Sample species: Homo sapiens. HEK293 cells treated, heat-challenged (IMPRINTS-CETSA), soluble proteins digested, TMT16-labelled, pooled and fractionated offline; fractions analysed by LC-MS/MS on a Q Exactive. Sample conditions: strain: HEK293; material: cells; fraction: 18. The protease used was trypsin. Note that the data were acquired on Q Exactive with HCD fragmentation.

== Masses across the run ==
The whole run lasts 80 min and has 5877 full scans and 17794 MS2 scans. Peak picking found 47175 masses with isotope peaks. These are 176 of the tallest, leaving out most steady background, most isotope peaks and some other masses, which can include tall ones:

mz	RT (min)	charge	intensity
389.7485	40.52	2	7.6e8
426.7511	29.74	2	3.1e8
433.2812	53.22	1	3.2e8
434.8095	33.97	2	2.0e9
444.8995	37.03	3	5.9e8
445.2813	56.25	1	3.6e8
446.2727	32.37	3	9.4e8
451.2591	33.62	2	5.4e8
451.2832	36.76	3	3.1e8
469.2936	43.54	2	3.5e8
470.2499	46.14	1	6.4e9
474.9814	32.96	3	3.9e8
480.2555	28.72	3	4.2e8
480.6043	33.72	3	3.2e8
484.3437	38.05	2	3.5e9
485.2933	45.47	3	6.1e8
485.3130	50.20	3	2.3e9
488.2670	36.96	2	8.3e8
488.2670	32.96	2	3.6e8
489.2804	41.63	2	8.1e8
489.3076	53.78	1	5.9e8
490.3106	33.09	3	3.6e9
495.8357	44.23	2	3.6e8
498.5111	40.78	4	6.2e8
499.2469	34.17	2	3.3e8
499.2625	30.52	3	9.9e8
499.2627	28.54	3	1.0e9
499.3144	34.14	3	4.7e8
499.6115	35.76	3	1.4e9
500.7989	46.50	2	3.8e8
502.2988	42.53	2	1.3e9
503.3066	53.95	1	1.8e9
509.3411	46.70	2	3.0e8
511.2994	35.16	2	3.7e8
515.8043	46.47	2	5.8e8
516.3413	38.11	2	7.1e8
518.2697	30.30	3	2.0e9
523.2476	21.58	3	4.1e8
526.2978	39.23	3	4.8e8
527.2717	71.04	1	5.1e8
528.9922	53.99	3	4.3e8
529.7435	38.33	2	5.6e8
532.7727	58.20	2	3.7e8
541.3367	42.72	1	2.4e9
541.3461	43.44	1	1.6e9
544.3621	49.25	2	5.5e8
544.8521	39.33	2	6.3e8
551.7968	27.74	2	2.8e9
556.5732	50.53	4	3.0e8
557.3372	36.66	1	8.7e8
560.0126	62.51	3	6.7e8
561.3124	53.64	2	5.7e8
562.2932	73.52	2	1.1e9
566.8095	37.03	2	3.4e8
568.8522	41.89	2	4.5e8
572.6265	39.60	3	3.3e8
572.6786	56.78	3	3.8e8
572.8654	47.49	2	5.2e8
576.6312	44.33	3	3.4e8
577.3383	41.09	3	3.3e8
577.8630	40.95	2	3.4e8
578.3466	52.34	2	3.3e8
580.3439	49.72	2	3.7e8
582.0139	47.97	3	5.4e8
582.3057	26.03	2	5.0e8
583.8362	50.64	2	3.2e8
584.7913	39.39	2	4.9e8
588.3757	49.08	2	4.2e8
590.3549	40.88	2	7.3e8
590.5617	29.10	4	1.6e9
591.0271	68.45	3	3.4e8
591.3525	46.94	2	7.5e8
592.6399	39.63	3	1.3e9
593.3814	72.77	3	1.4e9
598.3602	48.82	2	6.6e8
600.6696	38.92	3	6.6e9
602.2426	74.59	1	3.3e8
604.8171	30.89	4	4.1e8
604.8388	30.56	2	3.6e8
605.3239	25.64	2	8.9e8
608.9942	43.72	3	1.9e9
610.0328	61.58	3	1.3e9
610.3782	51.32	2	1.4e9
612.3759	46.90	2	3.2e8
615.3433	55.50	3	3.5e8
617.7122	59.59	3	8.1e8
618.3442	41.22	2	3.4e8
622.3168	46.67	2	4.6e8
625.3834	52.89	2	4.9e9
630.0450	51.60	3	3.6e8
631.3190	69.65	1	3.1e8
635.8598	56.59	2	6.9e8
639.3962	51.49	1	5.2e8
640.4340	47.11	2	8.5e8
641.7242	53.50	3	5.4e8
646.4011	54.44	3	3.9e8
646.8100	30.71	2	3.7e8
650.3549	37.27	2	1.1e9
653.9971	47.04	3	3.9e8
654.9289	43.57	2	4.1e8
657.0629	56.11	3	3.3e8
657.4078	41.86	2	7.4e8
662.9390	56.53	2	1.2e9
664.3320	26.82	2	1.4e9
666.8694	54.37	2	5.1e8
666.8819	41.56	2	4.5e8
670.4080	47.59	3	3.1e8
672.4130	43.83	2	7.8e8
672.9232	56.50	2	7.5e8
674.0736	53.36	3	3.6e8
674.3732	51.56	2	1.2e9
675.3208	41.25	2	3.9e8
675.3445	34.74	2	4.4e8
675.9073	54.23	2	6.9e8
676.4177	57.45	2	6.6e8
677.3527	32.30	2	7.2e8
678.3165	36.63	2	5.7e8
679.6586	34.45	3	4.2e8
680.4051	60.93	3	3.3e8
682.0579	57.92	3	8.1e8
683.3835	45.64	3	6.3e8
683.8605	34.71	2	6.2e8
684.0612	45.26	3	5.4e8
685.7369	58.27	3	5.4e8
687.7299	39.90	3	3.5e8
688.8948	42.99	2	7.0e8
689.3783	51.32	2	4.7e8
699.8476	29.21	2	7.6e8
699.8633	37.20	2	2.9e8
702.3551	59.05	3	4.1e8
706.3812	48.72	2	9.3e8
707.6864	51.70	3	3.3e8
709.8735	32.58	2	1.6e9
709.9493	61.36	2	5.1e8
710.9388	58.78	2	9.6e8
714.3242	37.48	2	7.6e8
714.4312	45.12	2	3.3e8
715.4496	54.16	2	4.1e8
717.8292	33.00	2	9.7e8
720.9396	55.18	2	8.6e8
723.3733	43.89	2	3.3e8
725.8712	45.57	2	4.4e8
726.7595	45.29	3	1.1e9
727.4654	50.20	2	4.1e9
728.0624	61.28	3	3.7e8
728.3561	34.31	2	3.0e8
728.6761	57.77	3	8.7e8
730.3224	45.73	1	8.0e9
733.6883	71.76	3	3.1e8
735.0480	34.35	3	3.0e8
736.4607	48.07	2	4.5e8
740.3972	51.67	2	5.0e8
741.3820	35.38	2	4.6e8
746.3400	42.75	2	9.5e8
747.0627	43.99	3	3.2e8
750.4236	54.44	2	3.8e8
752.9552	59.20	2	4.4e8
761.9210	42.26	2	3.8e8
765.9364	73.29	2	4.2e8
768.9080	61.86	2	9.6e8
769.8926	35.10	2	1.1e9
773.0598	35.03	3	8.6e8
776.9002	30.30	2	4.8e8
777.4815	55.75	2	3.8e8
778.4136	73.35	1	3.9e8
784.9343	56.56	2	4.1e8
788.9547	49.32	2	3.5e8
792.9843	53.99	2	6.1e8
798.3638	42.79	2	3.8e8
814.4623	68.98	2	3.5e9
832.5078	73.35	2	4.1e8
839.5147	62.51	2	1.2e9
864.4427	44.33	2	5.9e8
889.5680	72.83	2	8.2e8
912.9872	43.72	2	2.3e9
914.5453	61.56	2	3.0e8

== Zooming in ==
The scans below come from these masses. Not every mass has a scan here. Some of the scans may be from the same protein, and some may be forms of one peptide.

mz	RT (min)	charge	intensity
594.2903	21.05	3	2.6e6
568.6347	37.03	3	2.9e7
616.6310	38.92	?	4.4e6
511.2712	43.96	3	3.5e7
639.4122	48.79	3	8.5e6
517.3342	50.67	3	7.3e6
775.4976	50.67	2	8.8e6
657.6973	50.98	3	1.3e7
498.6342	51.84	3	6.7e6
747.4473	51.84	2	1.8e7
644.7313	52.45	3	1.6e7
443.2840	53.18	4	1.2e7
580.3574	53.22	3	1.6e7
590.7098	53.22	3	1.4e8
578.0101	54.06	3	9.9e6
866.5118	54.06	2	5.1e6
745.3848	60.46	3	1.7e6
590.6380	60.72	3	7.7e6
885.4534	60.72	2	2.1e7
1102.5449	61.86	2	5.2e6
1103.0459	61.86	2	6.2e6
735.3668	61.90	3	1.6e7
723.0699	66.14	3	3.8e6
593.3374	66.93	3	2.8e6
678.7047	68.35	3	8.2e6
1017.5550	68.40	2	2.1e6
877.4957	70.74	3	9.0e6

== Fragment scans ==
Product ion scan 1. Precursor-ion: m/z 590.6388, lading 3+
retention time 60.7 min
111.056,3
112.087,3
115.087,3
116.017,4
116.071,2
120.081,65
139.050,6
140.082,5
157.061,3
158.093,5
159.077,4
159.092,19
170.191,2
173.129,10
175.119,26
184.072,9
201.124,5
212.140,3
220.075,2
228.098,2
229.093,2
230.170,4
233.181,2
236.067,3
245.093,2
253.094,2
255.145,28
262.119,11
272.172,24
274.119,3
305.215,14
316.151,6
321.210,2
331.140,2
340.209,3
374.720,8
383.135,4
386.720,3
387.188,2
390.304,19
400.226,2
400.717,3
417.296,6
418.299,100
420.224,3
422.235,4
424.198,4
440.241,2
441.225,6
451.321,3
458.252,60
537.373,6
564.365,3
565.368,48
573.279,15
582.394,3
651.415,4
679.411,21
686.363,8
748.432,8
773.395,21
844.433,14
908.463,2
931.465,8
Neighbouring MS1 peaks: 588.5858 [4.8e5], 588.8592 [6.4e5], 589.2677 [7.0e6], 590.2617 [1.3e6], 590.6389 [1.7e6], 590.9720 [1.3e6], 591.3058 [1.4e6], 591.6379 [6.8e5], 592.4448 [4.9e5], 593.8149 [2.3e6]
Best match: [TMTpro]-LFNC[Carbamidomethyl]SASLDWPR
Est. probability: 99%
Identified fragments: 175.119 -> y1, 272.172 -> y2, 458.252 -> y3, 573.279 -> y4, 686.363 -> y5, 773.395 -> y6, 844.433 -> y7, 931.465 -> y8, 418.299 -> b1, 565.368 -> b2, 679.411 -> b3, 158.093 -> y1-NH3, 255.145 -> y2-NH3, 440.241 -> y3-H2O, 441.225 -> y3-NH3, 908.463 -> b5-H2O, 390.304 -> a1, 537.373 -> a2, 651.415 -> a3, 159.077 -> internal SA, 173.129 -> internal SL-CO, 201.124 -> internal SL, 262.119 -> internal FN, 316.151 -> internal SLD, 387.188 -> internal ASLD, 112.087 -> immonium R-NH3, 120.081 -> immonium F, 159.092 -> immonium W, 305.215 -> tag ion

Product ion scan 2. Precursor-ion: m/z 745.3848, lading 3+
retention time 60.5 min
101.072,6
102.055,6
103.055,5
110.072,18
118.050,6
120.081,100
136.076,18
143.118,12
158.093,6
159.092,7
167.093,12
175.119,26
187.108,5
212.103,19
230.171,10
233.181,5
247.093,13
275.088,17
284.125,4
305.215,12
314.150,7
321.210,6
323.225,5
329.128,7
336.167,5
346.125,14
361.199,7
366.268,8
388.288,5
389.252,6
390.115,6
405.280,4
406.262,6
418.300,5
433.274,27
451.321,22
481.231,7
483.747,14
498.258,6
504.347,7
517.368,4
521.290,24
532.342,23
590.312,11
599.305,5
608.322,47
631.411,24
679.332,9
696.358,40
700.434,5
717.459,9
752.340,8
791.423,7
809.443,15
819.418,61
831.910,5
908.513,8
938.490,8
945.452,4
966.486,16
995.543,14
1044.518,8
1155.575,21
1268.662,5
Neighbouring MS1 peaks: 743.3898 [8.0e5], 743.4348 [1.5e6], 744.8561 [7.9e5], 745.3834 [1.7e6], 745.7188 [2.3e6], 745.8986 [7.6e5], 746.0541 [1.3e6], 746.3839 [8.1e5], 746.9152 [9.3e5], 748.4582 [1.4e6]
Best match: [TMTpro]-TDSPNFLC[Carbamidomethyl]SVLPTHWR
Est. probability: 99%
Identified fragments: 175.119 -> y1, 361.199 -> y2, 498.258 -> y3, 599.305 -> y4, 696.358 -> y5, 809.443 -> y6, 908.513 -> y7, 995.543 -> y8, 1155.575 -> y9, 1268.662 -> y10, 406.262 -> b1, 521.290 -> b2, 608.322 -> b3, 819.418 -> b5, 966.486 -> b6, 158.093 -> y1-NH3, 481.231 -> y3-NH3, 679.332 -> y5-NH3, 590.312 -> b3-H2O, 791.423 -> a5, 938.490 -> a6, 187.108 -> internal SV, 212.103 -> internal PN, 336.167 -> internal PTH, 110.072 -> immonium H, 120.081 -> immonium F, 159.092 -> immonium W, 305.215 -> tag ion

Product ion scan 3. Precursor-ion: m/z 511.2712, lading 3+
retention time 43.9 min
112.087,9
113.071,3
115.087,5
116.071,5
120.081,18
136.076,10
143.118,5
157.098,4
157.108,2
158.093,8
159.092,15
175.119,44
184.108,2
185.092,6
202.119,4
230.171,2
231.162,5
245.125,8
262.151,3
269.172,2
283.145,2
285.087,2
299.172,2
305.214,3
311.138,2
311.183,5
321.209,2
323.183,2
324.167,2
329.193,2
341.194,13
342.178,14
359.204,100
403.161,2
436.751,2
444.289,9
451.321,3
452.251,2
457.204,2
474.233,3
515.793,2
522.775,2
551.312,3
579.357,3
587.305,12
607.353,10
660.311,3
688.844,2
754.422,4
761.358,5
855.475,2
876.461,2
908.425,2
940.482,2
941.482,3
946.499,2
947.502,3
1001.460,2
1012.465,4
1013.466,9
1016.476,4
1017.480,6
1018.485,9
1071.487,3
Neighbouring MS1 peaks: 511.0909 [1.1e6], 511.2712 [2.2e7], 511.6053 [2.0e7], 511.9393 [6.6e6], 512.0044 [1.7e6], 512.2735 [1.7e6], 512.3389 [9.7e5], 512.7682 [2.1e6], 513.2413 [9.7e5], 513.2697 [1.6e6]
Best match: [TMTpro]-RYFTWDPSR
Est. probability: 99%
Identified fragments: 175.119 -> y1, 262.151 -> y2, 359.204 -> y3, 474.233 -> y4, 660.311 -> y5, 761.358 -> y6, 908.425 -> y7, 1071.487 -> y8, 231.162 -> b1^2+, 436.751 -> b4^2+, 587.305 -> b6^2+, 157.108 -> y1-H2O, 158.093 -> y1-NH3, 245.125 -> y2-NH3, 341.194 -> y3-H2O, 342.178 -> y3-NH3, 457.204 -> y4-NH3, 607.353 -> b2-NH3, 754.422 -> b3-NH3, 855.475 -> b4-NH3, 157.098 -> internal PS-CO, 185.092 -> internal PS, 283.145 -> internal YF-CO, 311.138 -> internal YF, 403.161 -> internal TWD, 112.087 -> immonium R-NH3, 120.081 -> immonium F, 136.076 -> immonium Y, 159.092 -> immonium W, 305.214 -> tag ion

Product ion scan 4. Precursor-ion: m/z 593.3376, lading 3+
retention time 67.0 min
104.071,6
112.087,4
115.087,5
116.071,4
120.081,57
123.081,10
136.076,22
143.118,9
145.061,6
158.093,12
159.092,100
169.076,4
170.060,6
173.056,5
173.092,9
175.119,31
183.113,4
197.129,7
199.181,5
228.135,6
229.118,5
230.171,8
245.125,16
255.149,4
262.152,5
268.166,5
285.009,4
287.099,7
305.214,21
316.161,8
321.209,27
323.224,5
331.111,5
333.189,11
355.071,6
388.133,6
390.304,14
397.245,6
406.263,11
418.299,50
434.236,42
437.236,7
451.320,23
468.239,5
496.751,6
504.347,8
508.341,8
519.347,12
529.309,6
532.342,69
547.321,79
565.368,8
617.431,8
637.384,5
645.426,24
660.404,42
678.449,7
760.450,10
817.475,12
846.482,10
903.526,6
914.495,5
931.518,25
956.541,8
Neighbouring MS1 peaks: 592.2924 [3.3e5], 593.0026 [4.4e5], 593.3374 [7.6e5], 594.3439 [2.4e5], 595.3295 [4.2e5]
Best match: [TMTpro]-LNLN[Deamidated]GNWLLTASR as its M+1 isotope
Est. probability: 90%
Identified fragments: 175.119 -> y1, 262.152 -> y2, 333.189 -> y3, 434.236 -> y4, 547.321 -> y5, 660.404 -> y6, 846.482 -> y7, 418.299 -> b1, 532.342 -> b2, 645.426 -> b3, 760.450 -> b4, 817.475 -> b5, 931.518 -> b6, 158.093 -> y1-NH3, 245.125 -> y2-NH3, 316.161 -> y3-NH3, 529.309 -> y5-H2O, 914.495 -> b6-NH3, 390.304 -> a1, 504.347 -> a2, 617.431 -> a3, 903.526 -> a6, 145.061 -> internal N[Deamidated]G-CO, 173.056 -> internal N[Deamidated]G, 173.092 -> internal TA, 228.135 -> internal NL, 229.118 -> internal LN[Deamidated], 287.099 -> internal N[Deamidated]GN, 112.087 -> immonium R-NH3, 159.092 -> immonium W, 305.214 -> tag ion

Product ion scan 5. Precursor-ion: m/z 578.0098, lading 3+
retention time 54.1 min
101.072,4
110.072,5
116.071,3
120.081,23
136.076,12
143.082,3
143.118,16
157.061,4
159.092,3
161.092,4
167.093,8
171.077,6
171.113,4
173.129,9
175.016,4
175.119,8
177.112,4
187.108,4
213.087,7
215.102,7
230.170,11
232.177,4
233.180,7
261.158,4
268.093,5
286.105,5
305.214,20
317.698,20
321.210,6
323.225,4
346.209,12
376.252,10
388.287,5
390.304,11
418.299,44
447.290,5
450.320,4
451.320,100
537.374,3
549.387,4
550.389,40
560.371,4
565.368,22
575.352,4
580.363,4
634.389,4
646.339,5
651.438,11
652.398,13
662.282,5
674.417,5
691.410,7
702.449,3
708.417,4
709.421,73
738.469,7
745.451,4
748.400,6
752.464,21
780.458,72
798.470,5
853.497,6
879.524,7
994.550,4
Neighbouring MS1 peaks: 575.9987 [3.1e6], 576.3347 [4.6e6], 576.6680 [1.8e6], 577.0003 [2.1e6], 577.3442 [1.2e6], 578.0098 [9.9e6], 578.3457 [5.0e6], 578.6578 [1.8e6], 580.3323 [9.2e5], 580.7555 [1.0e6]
Best match: [TMTpro]-LFSGAVDSTVK[TMTpro]
Est. probability: 99%
Identified fragments: 451.320 -> y1, 550.389 -> y2, 651.438 -> y3, 738.469 -> y4, 853.497 -> y5, 418.299 -> b1, 565.368 -> b2, 652.398 -> b3, 709.421 -> b4, 780.458 -> b5, 879.524 -> b6, 994.550 -> b7, 634.389 -> b3-H2O, 691.410 -> b4-H2O, 390.304 -> a1, 537.374 -> a2, 752.464 -> a5, 143.118 -> internal AV-CO, 171.113 -> internal AV, 187.108 -> internal VD-CO, 215.102 -> internal VD, 120.081 -> immonium F, 305.214 -> tag ion

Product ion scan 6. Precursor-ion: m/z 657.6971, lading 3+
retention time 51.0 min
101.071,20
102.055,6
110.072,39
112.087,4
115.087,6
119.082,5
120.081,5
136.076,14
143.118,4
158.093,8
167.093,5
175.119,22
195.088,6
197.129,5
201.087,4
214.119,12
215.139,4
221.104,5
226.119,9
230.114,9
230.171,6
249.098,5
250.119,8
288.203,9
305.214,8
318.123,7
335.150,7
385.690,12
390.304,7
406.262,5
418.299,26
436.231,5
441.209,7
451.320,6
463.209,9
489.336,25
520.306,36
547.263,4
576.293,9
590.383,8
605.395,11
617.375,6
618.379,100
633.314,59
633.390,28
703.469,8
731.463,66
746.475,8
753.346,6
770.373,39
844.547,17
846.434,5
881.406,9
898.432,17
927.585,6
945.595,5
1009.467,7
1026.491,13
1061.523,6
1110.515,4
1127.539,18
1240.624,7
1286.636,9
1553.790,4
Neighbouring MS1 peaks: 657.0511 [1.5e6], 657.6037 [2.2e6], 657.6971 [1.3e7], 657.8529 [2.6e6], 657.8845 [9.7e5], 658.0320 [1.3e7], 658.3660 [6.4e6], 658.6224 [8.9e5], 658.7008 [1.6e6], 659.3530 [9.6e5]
Best match: [TMTpro]-LAELLTQQHGLQC[Carbamidomethyl]R
Est. probability: 99%
Identified fragments: 175.119 -> y1, 335.150 -> y2, 463.209 -> y3, 576.293 -> y4, 633.314 -> y5, 770.373 -> y6, 385.690 -> y6^2+, 898.432 -> y7, 1026.491 -> y8, 1127.539 -> y9, 1240.624 -> y10, 1553.790 -> y13, 418.299 -> b1, 489.336 -> b2, 618.379 -> b3, 731.463 -> b4, 844.547 -> b5, 945.595 -> b6, 158.093 -> y1-NH3, 318.123 -> y2-NH3, 753.346 -> y6-NH3, 881.406 -> y7-NH3, 441.209 -> y7-NH3^2+, 1009.467 -> y8-NH3, 1110.515 -> y9-NH3, 927.585 -> b6-H2O, 390.304 -> a1, 590.383 -> a3, 703.469 -> a4, 167.093 -> internal HG-CO, 195.088 -> internal HG, 197.129 -> internal LT-H2O, 201.087 -> internal AE, 215.139 -> internal LT, 230.114 -> internal TQ, 436.231 -> internal QHGL, 101.071 -> immonium Q, 102.055 -> immonium E, 110.072 -> immonium H, 112.087 -> immonium R-NH3, 305.214 -> tag ion

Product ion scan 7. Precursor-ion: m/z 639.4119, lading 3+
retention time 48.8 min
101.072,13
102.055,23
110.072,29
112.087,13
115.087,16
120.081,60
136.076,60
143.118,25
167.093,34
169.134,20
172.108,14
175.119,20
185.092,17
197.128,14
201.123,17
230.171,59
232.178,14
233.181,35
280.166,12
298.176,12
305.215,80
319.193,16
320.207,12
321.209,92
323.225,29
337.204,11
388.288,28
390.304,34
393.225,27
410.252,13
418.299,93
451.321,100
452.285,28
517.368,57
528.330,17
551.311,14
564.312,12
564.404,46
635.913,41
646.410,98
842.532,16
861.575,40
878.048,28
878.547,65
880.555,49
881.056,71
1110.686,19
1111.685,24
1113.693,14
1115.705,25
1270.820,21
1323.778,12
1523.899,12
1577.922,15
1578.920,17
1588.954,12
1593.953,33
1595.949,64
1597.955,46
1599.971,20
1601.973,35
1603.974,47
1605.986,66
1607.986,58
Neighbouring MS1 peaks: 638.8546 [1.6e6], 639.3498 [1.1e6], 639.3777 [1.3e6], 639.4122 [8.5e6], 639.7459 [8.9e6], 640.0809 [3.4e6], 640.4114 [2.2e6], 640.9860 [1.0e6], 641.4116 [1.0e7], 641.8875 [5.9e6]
Best match: [TMTpro]-LVEPVGRPSILK[TMTpro]
Est. probability: 99%
Identified fragments: 451.321 -> y1, 564.404 -> y2, 861.575 -> y5, 1270.820 -> y9, 635.913 -> y9^2+, 418.299 -> b1, 517.368 -> b2, 646.410 -> b3, 842.532 -> b5, 528.330 -> b7^2+, 390.304 -> a1, 280.166 -> internal PSI-H2O, 298.176 -> internal PSI, 410.252 -> internal PVGR, 102.055 -> immonium E, 112.087 -> immonium R-NH3, 305.215 -> tag ion

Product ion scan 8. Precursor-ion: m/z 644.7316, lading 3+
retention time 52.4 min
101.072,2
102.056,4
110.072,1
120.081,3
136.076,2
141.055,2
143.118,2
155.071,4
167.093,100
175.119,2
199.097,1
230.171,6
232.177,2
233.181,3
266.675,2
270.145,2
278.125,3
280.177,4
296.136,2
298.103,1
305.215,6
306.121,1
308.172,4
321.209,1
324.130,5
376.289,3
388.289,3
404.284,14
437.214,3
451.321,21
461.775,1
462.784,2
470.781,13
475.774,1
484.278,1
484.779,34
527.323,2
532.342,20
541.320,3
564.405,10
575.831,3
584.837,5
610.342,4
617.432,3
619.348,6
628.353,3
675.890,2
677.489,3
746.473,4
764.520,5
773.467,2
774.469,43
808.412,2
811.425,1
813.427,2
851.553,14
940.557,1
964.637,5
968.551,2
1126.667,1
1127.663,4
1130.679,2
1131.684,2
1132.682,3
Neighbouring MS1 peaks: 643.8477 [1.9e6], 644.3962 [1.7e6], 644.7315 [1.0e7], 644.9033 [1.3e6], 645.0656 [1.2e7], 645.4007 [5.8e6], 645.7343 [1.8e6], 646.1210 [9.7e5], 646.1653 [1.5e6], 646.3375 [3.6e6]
Best match: [TMTpro]-VQIEH[Carbamidomethyl]ISSLIK[TMTpro]
Est. probability: 90%
Identified fragments: 451.321 -> y1, 564.405 -> y2, 677.489 -> y3, 764.520 -> y4, 851.553 -> y5, 964.637 -> y6, 404.284 -> b1, 532.342 -> b2, 774.469 -> b4, 968.551 -> b5, 484.779 -> b5^2+, 541.320 -> b6^2+, 584.837 -> b7^2+, 628.353 -> b8^2+, 475.774 -> b5-H2O^2+, 575.831 -> b7-H2O^2+, 619.348 -> b8-H2O^2+, 675.890 -> b9-H2O^2+, 376.289 -> a1, 617.432 -> a3, 746.473 -> a4, 940.557 -> a5, 280.177 -> internal H[Carbamidomethyl]I-CO, 296.136 -> internal EH[Carbamidomethyl]-CO, 306.121 -> internal EH[Carbamidomethyl]-H2O, 308.172 -> internal H[Carbamidomethyl]I, 324.130 -> internal EH[Carbamidomethyl], 437.214 -> internal IEH[Carbamidomethyl], 101.072 -> immonium Q, 102.056 -> immonium E, 110.072 -> immonium H, 305.215 -> tag ion

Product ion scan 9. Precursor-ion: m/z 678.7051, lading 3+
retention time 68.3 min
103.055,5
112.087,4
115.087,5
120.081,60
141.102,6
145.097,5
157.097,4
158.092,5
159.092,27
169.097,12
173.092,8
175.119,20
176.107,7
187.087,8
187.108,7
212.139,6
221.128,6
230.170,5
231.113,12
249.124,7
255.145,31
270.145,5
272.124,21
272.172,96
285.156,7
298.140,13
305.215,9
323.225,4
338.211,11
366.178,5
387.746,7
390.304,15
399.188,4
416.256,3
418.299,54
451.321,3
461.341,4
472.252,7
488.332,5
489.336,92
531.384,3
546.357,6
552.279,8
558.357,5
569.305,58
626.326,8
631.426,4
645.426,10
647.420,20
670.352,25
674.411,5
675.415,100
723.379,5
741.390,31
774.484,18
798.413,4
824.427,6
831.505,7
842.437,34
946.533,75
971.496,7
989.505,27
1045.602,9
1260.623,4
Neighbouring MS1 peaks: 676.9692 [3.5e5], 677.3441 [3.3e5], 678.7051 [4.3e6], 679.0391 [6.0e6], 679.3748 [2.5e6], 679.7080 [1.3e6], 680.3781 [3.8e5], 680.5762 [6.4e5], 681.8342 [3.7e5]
Best match: [TMTpro]-LAWVGDVFTATPAEPR
Est. probability: 99%
Identified fragments: 175.119 -> y1, 272.172 -> y2, 472.252 -> y4, 569.305 -> y5, 285.156 -> y5^2+, 670.352 -> y6, 741.390 -> y7, 842.437 -> y8, 989.505 -> y9, 1260.623 -> y12, 418.299 -> b1, 489.336 -> b2, 675.415 -> b3, 774.484 -> b4, 831.505 -> b5, 946.533 -> b6, 1045.602 -> b7, 158.092 -> y1-NH3, 255.145 -> y2-NH3, 552.279 -> y5-NH3, 723.379 -> y7-H2O, 824.427 -> y8-H2O, 971.496 -> y9-H2O, 390.304 -> a1, 461.341 -> a2, 647.420 -> a3, 141.102 -> internal PA-CO, 145.097 -> internal TA-CO, 157.097 -> internal VG, 169.097 -> internal PA, 173.092 -> internal TA, 221.128 -> internal FT-CO, 231.113 -> internal FT-H2O, 249.124 -> internal FT, 270.145 -> internal ATP, 272.124 -> internal VGD, 298.140 -> internal PAE, 399.188 -> internal TPAE, 112.087 -> immonium R-NH3, 120.081 -> immonium F, 159.092 -> immonium W, 305.215 -> tag ion

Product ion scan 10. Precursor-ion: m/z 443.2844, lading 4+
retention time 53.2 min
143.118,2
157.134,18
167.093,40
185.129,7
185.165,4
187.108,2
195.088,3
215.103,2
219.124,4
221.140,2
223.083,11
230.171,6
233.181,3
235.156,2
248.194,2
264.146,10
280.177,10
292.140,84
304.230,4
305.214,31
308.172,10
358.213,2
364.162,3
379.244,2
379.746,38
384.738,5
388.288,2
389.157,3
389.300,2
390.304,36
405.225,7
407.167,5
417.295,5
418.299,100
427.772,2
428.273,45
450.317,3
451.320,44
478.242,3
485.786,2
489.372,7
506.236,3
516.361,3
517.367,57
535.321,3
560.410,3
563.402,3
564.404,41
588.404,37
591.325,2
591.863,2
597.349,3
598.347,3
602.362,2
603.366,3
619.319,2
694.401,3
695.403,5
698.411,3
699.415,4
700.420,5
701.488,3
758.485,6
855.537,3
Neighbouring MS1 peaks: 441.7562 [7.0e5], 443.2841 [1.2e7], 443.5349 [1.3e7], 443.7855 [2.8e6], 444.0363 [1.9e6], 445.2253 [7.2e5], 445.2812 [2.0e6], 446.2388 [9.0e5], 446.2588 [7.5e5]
Best match: [TMTpro]-LVAIVDPH[Carbamidomethyl]IK[TMTpro]
Est. probability: 90%
Identified fragments: 451.320 -> y1, 564.404 -> y2, 758.485 -> y3, 379.746 -> y3^2+, 855.537 -> y4, 428.273 -> y4^2+, 485.786 -> y5^2+, 535.321 -> y6^2+, 591.863 -> y7^2+, 418.299 -> b1, 517.367 -> b2, 588.404 -> b3, 701.488 -> b4, 390.304 -> a1, 489.372 -> a2, 560.410 -> a3, 157.134 -> internal AI-CO, 185.129 -> internal AI, 187.108 -> internal VD-CO, 215.103 -> internal VD, 264.146 -> internal PH[Carbamidomethyl]-CO, 280.177 -> internal H[Carbamidomethyl]I-CO, 292.140 -> internal PH[Carbamidomethyl], 308.172 -> internal H[Carbamidomethyl]I, 405.225 -> internal PH[Carbamidomethyl]I, 407.167 -> internal DPH[Carbamidomethyl], 506.236 -> internal VDPH[Carbamidomethyl], 305.214 -> tag ion

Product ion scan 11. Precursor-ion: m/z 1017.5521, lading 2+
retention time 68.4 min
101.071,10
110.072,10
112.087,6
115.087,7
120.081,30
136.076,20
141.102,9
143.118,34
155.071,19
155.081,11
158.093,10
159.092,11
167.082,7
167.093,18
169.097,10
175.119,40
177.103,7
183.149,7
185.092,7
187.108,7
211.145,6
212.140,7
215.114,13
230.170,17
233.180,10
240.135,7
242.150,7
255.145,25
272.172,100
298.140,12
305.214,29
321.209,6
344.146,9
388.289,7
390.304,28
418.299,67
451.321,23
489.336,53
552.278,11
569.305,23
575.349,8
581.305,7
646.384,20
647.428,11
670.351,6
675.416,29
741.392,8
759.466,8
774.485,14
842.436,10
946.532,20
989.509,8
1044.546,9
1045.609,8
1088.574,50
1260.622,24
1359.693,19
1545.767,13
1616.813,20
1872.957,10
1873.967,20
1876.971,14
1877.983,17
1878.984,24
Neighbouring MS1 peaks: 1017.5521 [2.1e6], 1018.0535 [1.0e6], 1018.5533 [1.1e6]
Same neutral mass as scan 9, in a different charge state and at about the same time. Shared peaks include scan 9's y1, y2, y5, y6, y7, y8, y9 and y12.
Best match: [TMTpro]-LAWVGDVFTATPAEPR
Est. probability: 99%
Identified fragments: 175.119 -> y1, 272.172 -> y2, 569.305 -> y5, 670.351 -> y6, 741.392 -> y7, 842.436 -> y8, 989.509 -> y9, 1088.574 -> y10, 1260.622 -> y12, 1359.693 -> y13, 1545.767 -> y14, 1616.813 -> y15, 418.299 -> b1, 489.336 -> b2, 675.416 -> b3, 774.485 -> b4, 946.532 -> b6, 1045.609 -> b7, 158.093 -> y1-NH3, 255.145 -> y2-NH3, 552.278 -> y5-NH3, 390.304 -> a1, 141.102 -> internal PA-CO, 169.097 -> internal PA, 298.140 -> internal PAE, 112.087 -> immonium R-NH3, 120.081 -> immonium F, 159.092 -> immonium W, 305.214 -> tag ion

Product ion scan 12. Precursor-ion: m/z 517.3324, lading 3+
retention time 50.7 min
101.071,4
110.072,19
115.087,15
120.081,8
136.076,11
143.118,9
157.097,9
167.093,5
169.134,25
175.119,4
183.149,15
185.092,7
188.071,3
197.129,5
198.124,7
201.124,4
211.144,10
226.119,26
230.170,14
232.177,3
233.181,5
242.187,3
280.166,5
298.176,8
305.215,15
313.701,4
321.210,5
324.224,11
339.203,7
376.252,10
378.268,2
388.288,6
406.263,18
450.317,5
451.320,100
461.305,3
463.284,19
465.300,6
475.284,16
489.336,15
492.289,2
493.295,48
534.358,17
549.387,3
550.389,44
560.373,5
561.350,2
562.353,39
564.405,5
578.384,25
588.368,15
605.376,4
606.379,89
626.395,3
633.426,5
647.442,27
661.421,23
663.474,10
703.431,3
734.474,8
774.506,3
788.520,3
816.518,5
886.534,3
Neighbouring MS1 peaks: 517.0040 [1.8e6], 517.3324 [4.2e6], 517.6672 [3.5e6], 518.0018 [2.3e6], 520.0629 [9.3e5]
Best match: [TMTpro]-TSLPLSPVK[TMTpro]
Est. probability: 99%
Identified fragments: 451.320 -> y1, 550.389 -> y2, 647.442 -> y3, 324.224 -> y3^2+, 734.474 -> y4, 406.263 -> b1, 493.295 -> b2, 606.379 -> b3, 703.431 -> b4, 816.518 -> b5, 475.284 -> b2-H2O, 588.368 -> b3-H2O, 378.268 -> a1, 465.300 -> a2, 578.384 -> a3, 788.520 -> a5, 157.097 -> internal SP-CO, 169.134 -> internal PV-CO, 183.149 -> internal LP-CO, 185.092 -> internal SP, 197.129 -> internal PV, 201.124 -> internal SL, 211.144 -> internal LP, 280.166 -> internal SLP-H2O, 298.176 -> internal SLP, 305.215 -> tag ion

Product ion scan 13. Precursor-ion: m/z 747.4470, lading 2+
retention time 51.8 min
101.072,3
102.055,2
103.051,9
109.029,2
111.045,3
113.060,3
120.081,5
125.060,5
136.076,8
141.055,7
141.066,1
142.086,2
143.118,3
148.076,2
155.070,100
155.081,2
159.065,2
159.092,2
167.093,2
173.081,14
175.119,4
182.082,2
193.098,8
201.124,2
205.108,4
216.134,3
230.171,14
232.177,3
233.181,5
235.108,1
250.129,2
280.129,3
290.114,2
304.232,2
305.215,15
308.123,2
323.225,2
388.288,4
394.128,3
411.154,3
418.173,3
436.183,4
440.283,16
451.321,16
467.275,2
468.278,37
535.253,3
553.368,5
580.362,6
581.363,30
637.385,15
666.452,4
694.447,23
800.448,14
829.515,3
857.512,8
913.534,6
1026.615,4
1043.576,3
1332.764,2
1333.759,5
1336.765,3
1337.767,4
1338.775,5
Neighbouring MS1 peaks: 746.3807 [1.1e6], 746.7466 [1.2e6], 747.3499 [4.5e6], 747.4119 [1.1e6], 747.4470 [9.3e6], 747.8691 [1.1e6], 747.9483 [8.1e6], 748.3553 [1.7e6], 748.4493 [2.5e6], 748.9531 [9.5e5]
Best match: [TMTpro]-YLLYGEK[TMTpro]
Est. probability: 99%
Identified fragments: 451.321 -> y1, 580.362 -> y2, 637.385 -> y3, 800.448 -> y4, 913.534 -> y5, 1026.615 -> y6, 468.278 -> b1, 581.363 -> b2, 694.447 -> b3, 857.512 -> b4, 1043.576 -> b6, 440.283 -> a1, 553.368 -> a2, 666.452 -> a3, 829.515 -> a4, 102.055 -> immonium E, 136.076 -> immonium Y, 305.215 -> tag ion

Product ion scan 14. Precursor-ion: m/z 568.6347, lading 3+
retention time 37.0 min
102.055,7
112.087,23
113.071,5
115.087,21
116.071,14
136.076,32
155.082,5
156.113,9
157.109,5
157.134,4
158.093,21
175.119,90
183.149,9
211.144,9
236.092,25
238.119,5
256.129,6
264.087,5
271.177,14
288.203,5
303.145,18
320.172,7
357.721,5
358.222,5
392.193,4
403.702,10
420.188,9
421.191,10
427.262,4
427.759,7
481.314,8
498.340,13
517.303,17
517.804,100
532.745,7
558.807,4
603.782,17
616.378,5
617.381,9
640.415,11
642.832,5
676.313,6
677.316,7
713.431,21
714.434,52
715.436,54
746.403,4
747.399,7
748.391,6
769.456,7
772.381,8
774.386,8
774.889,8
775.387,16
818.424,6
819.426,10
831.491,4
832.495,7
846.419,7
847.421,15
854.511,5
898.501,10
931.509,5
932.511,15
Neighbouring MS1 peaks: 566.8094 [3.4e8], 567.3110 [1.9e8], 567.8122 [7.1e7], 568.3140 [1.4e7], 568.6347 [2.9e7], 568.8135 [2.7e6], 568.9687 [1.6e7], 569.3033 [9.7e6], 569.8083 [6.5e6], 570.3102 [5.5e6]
Best match: [TMTpro]-DRDDEEAAPLLR
Est. probability: 99%
Identified fragments: 175.119 -> y1, 288.203 -> y2, 498.340 -> y4, 640.415 -> y6, 769.456 -> y7, 898.501 -> y8, 642.832 -> y11^2+, 403.702 -> b4^2+, 532.745 -> b6^2+, 603.782 -> b8^2+, 157.109 -> y1-H2O, 158.093 -> y1-NH3, 271.177 -> y2-NH3, 481.314 -> y4-NH3, 102.055 -> immonium E, 112.087 -> immonium R-NH3

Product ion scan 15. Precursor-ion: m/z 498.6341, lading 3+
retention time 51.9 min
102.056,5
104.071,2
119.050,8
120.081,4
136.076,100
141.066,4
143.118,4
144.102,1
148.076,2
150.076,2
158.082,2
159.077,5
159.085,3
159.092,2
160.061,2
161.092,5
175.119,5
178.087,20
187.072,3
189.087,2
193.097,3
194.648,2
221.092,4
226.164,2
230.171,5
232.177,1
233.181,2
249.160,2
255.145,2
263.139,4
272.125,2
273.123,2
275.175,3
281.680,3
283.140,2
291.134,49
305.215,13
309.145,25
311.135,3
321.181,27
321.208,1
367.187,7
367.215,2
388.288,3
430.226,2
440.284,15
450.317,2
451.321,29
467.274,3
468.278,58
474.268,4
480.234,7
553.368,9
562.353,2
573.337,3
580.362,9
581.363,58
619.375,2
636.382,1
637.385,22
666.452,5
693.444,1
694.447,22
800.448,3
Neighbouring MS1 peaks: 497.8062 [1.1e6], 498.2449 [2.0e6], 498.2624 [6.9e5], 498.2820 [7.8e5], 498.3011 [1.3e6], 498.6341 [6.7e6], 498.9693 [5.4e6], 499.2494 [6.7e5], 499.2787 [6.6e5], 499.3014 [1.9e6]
Same neutral mass as scan 13, at another charge and at about the same time. Recurring here: that scan's b1, b2, b3, y1, y2, y3 and y4.
Best match: [TMTpro]-YLLYGEK[TMTpro]
Est. probability: 99%
Identified fragments: 451.321 -> y1, 226.164 -> y1^2+, 580.362 -> y2, 637.385 -> y3, 800.448 -> y4, 468.278 -> b1, 581.363 -> b2, 694.447 -> b3, 562.353 -> y2-H2O, 281.680 -> y2-H2O^2+, 619.375 -> y3-H2O, 440.284 -> a1, 553.368 -> a2, 666.452 -> a3, 159.077 -> internal GE-CO, 187.072 -> internal GE, 193.097 -> internal YG-CO, 221.092 -> internal YG, 102.056 -> immonium E, 136.076 -> immonium Y, 305.215 -> tag ion

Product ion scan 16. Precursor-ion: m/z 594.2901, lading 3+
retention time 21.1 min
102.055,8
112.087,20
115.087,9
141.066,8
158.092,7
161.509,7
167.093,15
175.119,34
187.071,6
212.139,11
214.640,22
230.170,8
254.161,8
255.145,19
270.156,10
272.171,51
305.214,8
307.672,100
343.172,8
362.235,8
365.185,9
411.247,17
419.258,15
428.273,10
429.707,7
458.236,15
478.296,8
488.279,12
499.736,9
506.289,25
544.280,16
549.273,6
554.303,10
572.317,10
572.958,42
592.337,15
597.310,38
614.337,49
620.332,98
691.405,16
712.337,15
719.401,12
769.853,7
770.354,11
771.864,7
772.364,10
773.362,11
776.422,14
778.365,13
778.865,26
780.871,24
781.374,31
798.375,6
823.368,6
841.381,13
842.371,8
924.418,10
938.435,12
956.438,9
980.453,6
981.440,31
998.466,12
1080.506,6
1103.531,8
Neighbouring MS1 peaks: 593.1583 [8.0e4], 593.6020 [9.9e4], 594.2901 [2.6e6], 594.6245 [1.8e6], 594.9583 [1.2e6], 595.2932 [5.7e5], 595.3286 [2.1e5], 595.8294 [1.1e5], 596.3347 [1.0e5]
Best match: [TMTpro]-GGSNVGM[Oxidation]EDGERPR
Est. probability: 99%
Identified fragments: 175.119 -> y1, 272.171 -> y2, 428.273 -> y3, 214.640 -> y3^2+, 614.337 -> y5, 307.672 -> y5^2+, 365.185 -> y6^2+, 429.707 -> y7^2+, 362.235 -> b1, 419.258 -> b2, 506.289 -> b3, 620.332 -> b4, 719.401 -> b5, 776.422 -> b6, 158.092 -> y1-NH3, 254.161 -> y2-H2O, 255.145 -> y2-NH3, 411.247 -> y3-NH3, 270.156 -> y4-H2O^2+, 597.310 -> y5-NH3, 712.337 -> y6-NH3, 841.381 -> y7-NH3, 998.466 -> y9-CH4SO, 488.279 -> b3-H2O, 1103.531 -> b9-CH4SO, 478.296 -> a3, 592.337 -> a4, 691.405 -> a5, 572.958 -> precursor-CH4SO^3+, 187.071 -> internal GE, 343.172 -> internal GER, 102.055 -> immonium E, 112.087 -> immonium R-NH3, 305.214 -> tag ion

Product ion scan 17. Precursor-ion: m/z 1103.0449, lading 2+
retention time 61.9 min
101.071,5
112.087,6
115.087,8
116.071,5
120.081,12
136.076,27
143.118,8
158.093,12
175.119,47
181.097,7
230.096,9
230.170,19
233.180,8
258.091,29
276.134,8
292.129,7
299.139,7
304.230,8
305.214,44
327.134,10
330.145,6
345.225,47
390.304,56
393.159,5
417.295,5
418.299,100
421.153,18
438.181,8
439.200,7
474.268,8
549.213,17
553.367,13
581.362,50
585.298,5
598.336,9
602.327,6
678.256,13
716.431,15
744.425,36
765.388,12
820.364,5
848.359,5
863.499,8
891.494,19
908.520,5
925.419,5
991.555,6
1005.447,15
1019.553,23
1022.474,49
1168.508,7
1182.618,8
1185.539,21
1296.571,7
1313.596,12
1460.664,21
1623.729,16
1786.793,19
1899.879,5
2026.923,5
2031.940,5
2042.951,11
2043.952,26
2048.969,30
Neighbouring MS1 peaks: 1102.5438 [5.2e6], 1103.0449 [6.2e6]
Best match: [TMTpro]-LYYFQYPC[Carbamidomethyl]YQEGLR as its M+1 isotope
Est. probability: 99%
Identified fragments: 175.119 -> y1, 345.225 -> y3, 474.268 -> y4, 602.327 -> y5, 765.388 -> y6, 925.419 -> y7, 1022.474 -> y8, 1185.539 -> y9, 1313.596 -> y10, 1460.664 -> y11, 1623.729 -> y12, 1786.793 -> y13, 418.299 -> b1, 581.362 -> b2, 744.425 -> b3, 891.494 -> b4, 1019.553 -> b5, 1182.618 -> b6, 158.093 -> y1-NH3, 585.298 -> y5-NH3, 1005.447 -> y8-NH3, 1168.508 -> y9-NH3, 1296.571 -> y10-NH3, 390.304 -> a1, 553.367 -> a2, 716.431 -> a3, 863.499 -> a4, 991.555 -> a5, 230.096 -> internal PC[Carbamidomethyl]-CO, 258.091 -> internal PC[Carbamidomethyl], 276.134 -> internal FQ, 292.129 -> internal QY, 299.139 -> internal YY-CO, 327.134 -> internal YY, 421.153 -> internal YPC[Carbamidomethyl], 439.200 -> internal YFQ, 549.213 -> internal QYPC[Carbamidomethyl], 678.256 -> internal PC[Carbamidomethyl]YQE, 101.071 -> immonium Q, 112.087 -> immonium R-NH3, 120.081 -> immonium F, 136.076 -> immonium Y, 305.214 -> tag ion

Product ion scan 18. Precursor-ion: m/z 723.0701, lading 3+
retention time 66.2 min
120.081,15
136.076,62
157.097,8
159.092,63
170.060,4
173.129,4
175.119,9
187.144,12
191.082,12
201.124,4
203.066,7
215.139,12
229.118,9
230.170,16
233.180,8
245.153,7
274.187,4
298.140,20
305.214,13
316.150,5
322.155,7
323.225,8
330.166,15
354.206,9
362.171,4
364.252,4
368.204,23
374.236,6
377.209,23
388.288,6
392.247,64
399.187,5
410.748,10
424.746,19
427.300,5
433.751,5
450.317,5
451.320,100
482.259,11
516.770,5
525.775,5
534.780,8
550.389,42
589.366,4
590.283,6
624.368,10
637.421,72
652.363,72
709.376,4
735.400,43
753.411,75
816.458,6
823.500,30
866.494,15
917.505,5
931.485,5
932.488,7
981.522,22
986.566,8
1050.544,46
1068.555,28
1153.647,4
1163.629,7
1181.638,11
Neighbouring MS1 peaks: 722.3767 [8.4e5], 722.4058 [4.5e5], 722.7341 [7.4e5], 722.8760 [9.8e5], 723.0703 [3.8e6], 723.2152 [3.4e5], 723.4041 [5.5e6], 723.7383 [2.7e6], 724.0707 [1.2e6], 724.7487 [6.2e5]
Best match: [TMTpro]-SPYTLDSLYWSVK[TMTpro]
Est. probability: 99%
Identified fragments: 451.320 -> y1, 550.389 -> y2, 637.421 -> y3, 823.500 -> y4, 986.566 -> y5, 392.247 -> b1, 652.363 -> b3, 753.411 -> b4, 866.494 -> b5, 981.522 -> b6, 1068.555 -> b7, 1181.638 -> b8, 735.400 -> b4-H2O, 1050.544 -> b7-H2O, 1163.629 -> b8-H2O, 364.252 -> a1, 624.368 -> a3, 1153.647 -> a8, 173.129 -> internal SL-CO, 187.144 -> internal TL-CO, 201.124 -> internal SL, 203.066 -> internal DS, 215.139 -> internal TL, 229.118 -> internal LD, 298.140 -> internal LDS-H2O, 316.150 -> internal LDS, 330.166 -> internal TLD, 362.171 -> internal PYT, 590.283 -> internal PYTLD, 136.076 -> immonium Y, 159.092 -> immonium W, 305.214 -> tag ion

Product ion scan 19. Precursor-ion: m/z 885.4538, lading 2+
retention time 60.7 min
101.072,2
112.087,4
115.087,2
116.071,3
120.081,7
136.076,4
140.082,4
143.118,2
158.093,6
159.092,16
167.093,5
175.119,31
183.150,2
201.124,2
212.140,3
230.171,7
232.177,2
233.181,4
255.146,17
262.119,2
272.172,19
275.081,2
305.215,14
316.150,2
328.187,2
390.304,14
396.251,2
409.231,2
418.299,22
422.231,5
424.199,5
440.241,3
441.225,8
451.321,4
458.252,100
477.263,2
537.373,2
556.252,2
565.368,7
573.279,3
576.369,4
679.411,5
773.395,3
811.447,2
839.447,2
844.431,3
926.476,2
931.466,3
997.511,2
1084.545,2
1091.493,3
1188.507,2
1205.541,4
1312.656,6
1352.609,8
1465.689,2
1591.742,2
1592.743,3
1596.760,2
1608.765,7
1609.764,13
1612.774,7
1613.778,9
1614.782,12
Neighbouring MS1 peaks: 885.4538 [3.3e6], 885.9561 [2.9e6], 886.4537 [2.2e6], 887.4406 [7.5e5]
The same neutral mass as scan 1, at another charge and at about the same time. Recurring here: scan 1's b3, y1, y2, y3, y4, y6, y7 and y8.
Best match: [TMTpro]-LFNC[Carbamidomethyl]SASLDWPR
Est. probability: 99%
Identified fragments: 175.119 -> y1, 272.172 -> y2, 458.252 -> y3, 573.279 -> y4, 773.395 -> y6, 844.431 -> y7, 931.466 -> y8, 1091.493 -> y9, 1205.541 -> y10, 1352.609 -> y11, 418.299 -> b1, 565.368 -> b2, 679.411 -> b3, 839.447 -> b4, 926.476 -> b5, 997.511 -> b6, 1084.545 -> b7, 1312.656 -> b9, 158.093 -> y1-NH3, 255.146 -> y2-NH3, 440.241 -> y3-H2O, 441.225 -> y3-NH3, 556.252 -> y4-NH3, 1188.507 -> y10-NH3, 390.304 -> a1, 537.373 -> a2, 811.447 -> a4, 201.124 -> internal SL, 262.119 -> internal FN, 275.081 -> internal NC[Carbamidomethyl], 316.150 -> internal SLD, 112.087 -> immonium R-NH3, 120.081 -> immonium F, 159.092 -> immonium W, 305.215 -> tag ion

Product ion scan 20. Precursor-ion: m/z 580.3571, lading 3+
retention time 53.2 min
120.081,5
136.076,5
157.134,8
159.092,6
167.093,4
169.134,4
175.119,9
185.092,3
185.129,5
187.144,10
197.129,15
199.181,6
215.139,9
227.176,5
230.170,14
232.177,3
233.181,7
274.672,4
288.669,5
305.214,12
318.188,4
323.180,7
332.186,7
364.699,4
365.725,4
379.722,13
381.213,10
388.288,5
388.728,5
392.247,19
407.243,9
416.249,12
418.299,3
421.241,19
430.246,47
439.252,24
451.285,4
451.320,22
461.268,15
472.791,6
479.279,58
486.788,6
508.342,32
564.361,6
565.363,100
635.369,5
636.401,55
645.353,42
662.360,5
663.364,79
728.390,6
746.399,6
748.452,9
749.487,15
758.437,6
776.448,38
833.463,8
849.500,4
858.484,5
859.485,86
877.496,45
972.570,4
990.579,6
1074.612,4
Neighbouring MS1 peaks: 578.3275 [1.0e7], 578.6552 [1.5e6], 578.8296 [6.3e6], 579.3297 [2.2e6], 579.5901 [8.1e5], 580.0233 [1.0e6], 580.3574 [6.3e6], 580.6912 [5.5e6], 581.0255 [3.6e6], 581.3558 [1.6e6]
Best match: [TMTpro]-SSPSLTILAGGK[TMTpro]
Est. probability: 99%
Identified fragments: 451.320 -> y1, 508.342 -> y2, 565.363 -> y3, 636.401 -> y4, 749.487 -> y5, 392.247 -> b1, 479.279 -> b2, 663.364 -> b4, 776.448 -> b5, 877.496 -> b6, 990.579 -> b7, 274.672 -> y3-NH3^2+, 461.268 -> b2-H2O, 645.353 -> b4-H2O, 758.437 -> b5-H2O, 859.485 -> b6-H2O, 972.570 -> b7-H2O, 451.285 -> a2, 635.369 -> a4, 748.452 -> a5, 849.500 -> a6, 157.134 -> internal LA-CO, 185.092 -> internal SP, 185.129 -> internal LA, 187.144 -> internal LT-CO, 197.129 -> internal LT-H2O, 199.181 -> internal IL-CO, 215.139 -> internal LT, 227.176 -> internal IL, 305.214 -> tag ion

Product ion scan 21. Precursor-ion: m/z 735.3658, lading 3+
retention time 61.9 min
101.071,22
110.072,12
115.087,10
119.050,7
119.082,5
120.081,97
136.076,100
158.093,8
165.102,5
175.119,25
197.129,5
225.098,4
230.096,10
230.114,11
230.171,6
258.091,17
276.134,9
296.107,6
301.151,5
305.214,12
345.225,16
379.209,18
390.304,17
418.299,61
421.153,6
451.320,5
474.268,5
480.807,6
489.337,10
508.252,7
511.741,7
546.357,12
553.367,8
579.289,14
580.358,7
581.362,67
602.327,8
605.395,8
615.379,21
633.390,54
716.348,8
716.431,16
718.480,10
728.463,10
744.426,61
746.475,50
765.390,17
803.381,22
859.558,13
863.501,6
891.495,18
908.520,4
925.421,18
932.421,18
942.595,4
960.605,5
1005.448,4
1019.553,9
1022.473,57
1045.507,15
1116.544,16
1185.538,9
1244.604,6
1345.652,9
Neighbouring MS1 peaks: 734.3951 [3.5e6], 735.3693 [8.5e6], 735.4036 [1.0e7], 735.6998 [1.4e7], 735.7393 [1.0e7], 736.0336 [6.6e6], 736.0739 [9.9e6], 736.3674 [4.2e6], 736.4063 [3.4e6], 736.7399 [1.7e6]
Best match: [TMTpro]-LYYFQYPC[Carbamidomethyl]YQEGLR
Est. probability: 99%
Identified fragments: 175.119 -> y1, 345.225 -> y3, 474.268 -> y4, 602.327 -> y5, 765.390 -> y6, 925.421 -> y7, 1022.473 -> y8, 511.741 -> y8^2+, 1185.538 -> y9, 418.299 -> b1, 581.362 -> b2, 744.426 -> b3, 891.495 -> b4, 1019.553 -> b5, 158.093 -> y1-NH3, 1005.448 -> y8-NH3, 390.304 -> a1, 553.367 -> a2, 716.431 -> a3, 863.501 -> a4, 230.096 -> internal PC[Carbamidomethyl]-CO, 258.091 -> internal PC[Carbamidomethyl], 276.134 -> internal FQ, 421.153 -> internal YPC[Carbamidomethyl], 101.071 -> immonium Q, 120.081 -> immonium F, 136.076 -> immonium Y, 305.214 -> tag ion
Likely co-fragmented peptide: [TMTpro]-LAGSLLTQALESHAEGFR [z=3] - 379.209 -> y3, 489.337 -> b2, 508.252 -> y4, 546.357 -> b3, 579.289 -> y5, 633.390 -> b4, 716.348 -> y6, 746.475 -> b5, 803.381 -> y7, 859.558 -> b6, 932.421 -> y8, 960.605 -> b7, 1045.507 -> y9, 1116.544 -> y10, 1244.604 -> y11, 1345.652 -> y12

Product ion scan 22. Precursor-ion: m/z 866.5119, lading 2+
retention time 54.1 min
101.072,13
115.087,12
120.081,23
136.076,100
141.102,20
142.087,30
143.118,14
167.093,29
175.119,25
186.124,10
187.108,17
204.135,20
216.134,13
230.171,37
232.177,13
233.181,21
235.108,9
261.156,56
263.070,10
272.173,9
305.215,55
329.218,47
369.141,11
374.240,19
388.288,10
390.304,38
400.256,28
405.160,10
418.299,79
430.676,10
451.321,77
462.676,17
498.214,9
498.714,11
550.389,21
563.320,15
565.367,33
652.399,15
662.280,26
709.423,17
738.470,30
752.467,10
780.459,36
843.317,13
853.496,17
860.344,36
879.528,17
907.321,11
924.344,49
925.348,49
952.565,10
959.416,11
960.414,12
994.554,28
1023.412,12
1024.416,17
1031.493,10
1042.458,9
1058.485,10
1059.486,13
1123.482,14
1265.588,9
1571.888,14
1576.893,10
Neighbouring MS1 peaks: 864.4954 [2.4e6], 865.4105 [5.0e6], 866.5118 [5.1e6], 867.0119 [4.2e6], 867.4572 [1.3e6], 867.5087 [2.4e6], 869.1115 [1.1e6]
The same neutral mass as scan 5, at another charge and at about the same time. Recurring here: scan 5's b4, b5, b6, b7, y1, y2, y4 and y5.
Best match: [TMTpro]-LFSGAVDSTVK[TMTpro]
Est. probability: 99%
Identified fragments: 451.321 -> y1, 550.389 -> y2, 738.470 -> y4, 853.496 -> y5, 952.565 -> y6, 418.299 -> b1, 565.367 -> b2, 652.399 -> b3, 709.423 -> b4, 780.459 -> b5, 879.528 -> b6, 994.554 -> b7, 390.304 -> a1, 752.467 -> a5, 120.081 -> immonium F, 305.215 -> tag ion

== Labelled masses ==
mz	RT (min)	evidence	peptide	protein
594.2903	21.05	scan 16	[TMTpro]-GGSNVGM[Oxidation]EDGERPR	PRRC2A
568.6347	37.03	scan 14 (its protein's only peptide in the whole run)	[TMTpro]-DRDDEEAAPLLR	CLCN7 (rests on one peptide)
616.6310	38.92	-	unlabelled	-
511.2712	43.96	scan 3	[TMTpro]-RYFTWDPSR	GANAB
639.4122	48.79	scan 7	[TMTpro]-LVEPVGRPSILK[TMTpro]	PRRC2A
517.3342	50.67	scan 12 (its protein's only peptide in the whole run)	[TMTpro]-TSLPLSPVK[TMTpro]	ANKLE2 (rests on one peptide)
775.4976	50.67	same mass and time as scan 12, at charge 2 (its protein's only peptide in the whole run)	[TMTpro]-TSLPLSPVK[TMTpro]	ANKLE2 (rests on one peptide)
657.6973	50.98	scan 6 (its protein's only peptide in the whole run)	[TMTpro]-LAELLTQQHGLQC[Carbamidomethyl]R	NOL6 (rests on one peptide)
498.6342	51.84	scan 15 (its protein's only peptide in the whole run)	[TMTpro]-YLLYGEK[TMTpro]	DAP3 (rests on one peptide)
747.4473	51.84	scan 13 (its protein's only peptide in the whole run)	[TMTpro]-YLLYGEK[TMTpro]	DAP3 (rests on one peptide)
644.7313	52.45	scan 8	[TMTpro]-VQIEH[Carbamidomethyl]ISSLIK[TMTpro]	PSMD11
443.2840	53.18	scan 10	[TMTpro]-LVAIVDPH[Carbamidomethyl]IK[TMTpro]	GANAB
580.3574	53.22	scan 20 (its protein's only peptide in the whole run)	[TMTpro]-SSPSLTILAGGK[TMTpro]	ALDH4A1 (rests on one peptide)
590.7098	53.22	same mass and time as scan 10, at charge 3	[TMTpro]-LVAIVDPH[Carbamidomethyl]IK[TMTpro]	GANAB
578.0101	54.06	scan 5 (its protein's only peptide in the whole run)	[TMTpro]-LFSGAVDSTVK[TMTpro]	TRAF7 (rests on one peptide)
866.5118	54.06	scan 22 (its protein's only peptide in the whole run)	[TMTpro]-LFSGAVDSTVK[TMTpro]	TRAF7 (rests on one peptide)
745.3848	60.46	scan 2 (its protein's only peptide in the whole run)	[TMTpro]-TDSPNFLC[Carbamidomethyl]SVLPTHWR	RUNX1 (rests on one peptide)
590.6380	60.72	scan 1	[TMTpro]-LFNC[Carbamidomethyl]SASLDWPR	LAS1L
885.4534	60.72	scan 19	[TMTpro]-LFNC[Carbamidomethyl]SASLDWPR	LAS1L
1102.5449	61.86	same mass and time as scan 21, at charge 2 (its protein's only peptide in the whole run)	[TMTpro]-LYYFQYPC[Carbamidomethyl]YQEGLR	APOBEC3C (rests on one peptide)
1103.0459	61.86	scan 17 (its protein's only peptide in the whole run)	[TMTpro]-LYYFQYPC[Carbamidomethyl]YQEGLR as its M+1 isotope	APOBEC3C (rests on one peptide)
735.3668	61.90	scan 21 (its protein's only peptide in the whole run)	[TMTpro]-LYYFQYPC[Carbamidomethyl]YQEGLR	APOBEC3C (rests on one peptide)
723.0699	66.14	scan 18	[TMTpro]-SPYTLDSLYWSVK[TMTpro]	LAS1L
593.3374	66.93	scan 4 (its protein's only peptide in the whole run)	[TMTpro]-LNLN[Deamidated]GNWLLTASR as its M+1 isotope	WDR33 (rests on one peptide)
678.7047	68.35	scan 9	[TMTpro]-LAWVGDVFTATPAEPR	PRRC2A
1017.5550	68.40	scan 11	[TMTpro]-LAWVGDVFTATPAEPR	PRRC2A
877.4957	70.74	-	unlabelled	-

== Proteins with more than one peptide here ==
- Scans 1, 18 and 19: 2 peptides of Ribosomal biogenesis protein LAS1L (LAS1L, Q9Y4W2). These scans cover residues 453-464 and 528-540 of its 734 residues.
- Scans 3 and 10: 2 peptides of Neutral alpha-glucosidase AB (GANAB, Q14697). These scans cover residues 437-445 and 463-472 of its 944 residues.
- Scans 7, 9, 11 and 16: 3 peptides of Protein PRRC2A (PRRC2A, P48634). These scans cover residues 297-308, 789-804 and 1228-1241 of its 2157 residues.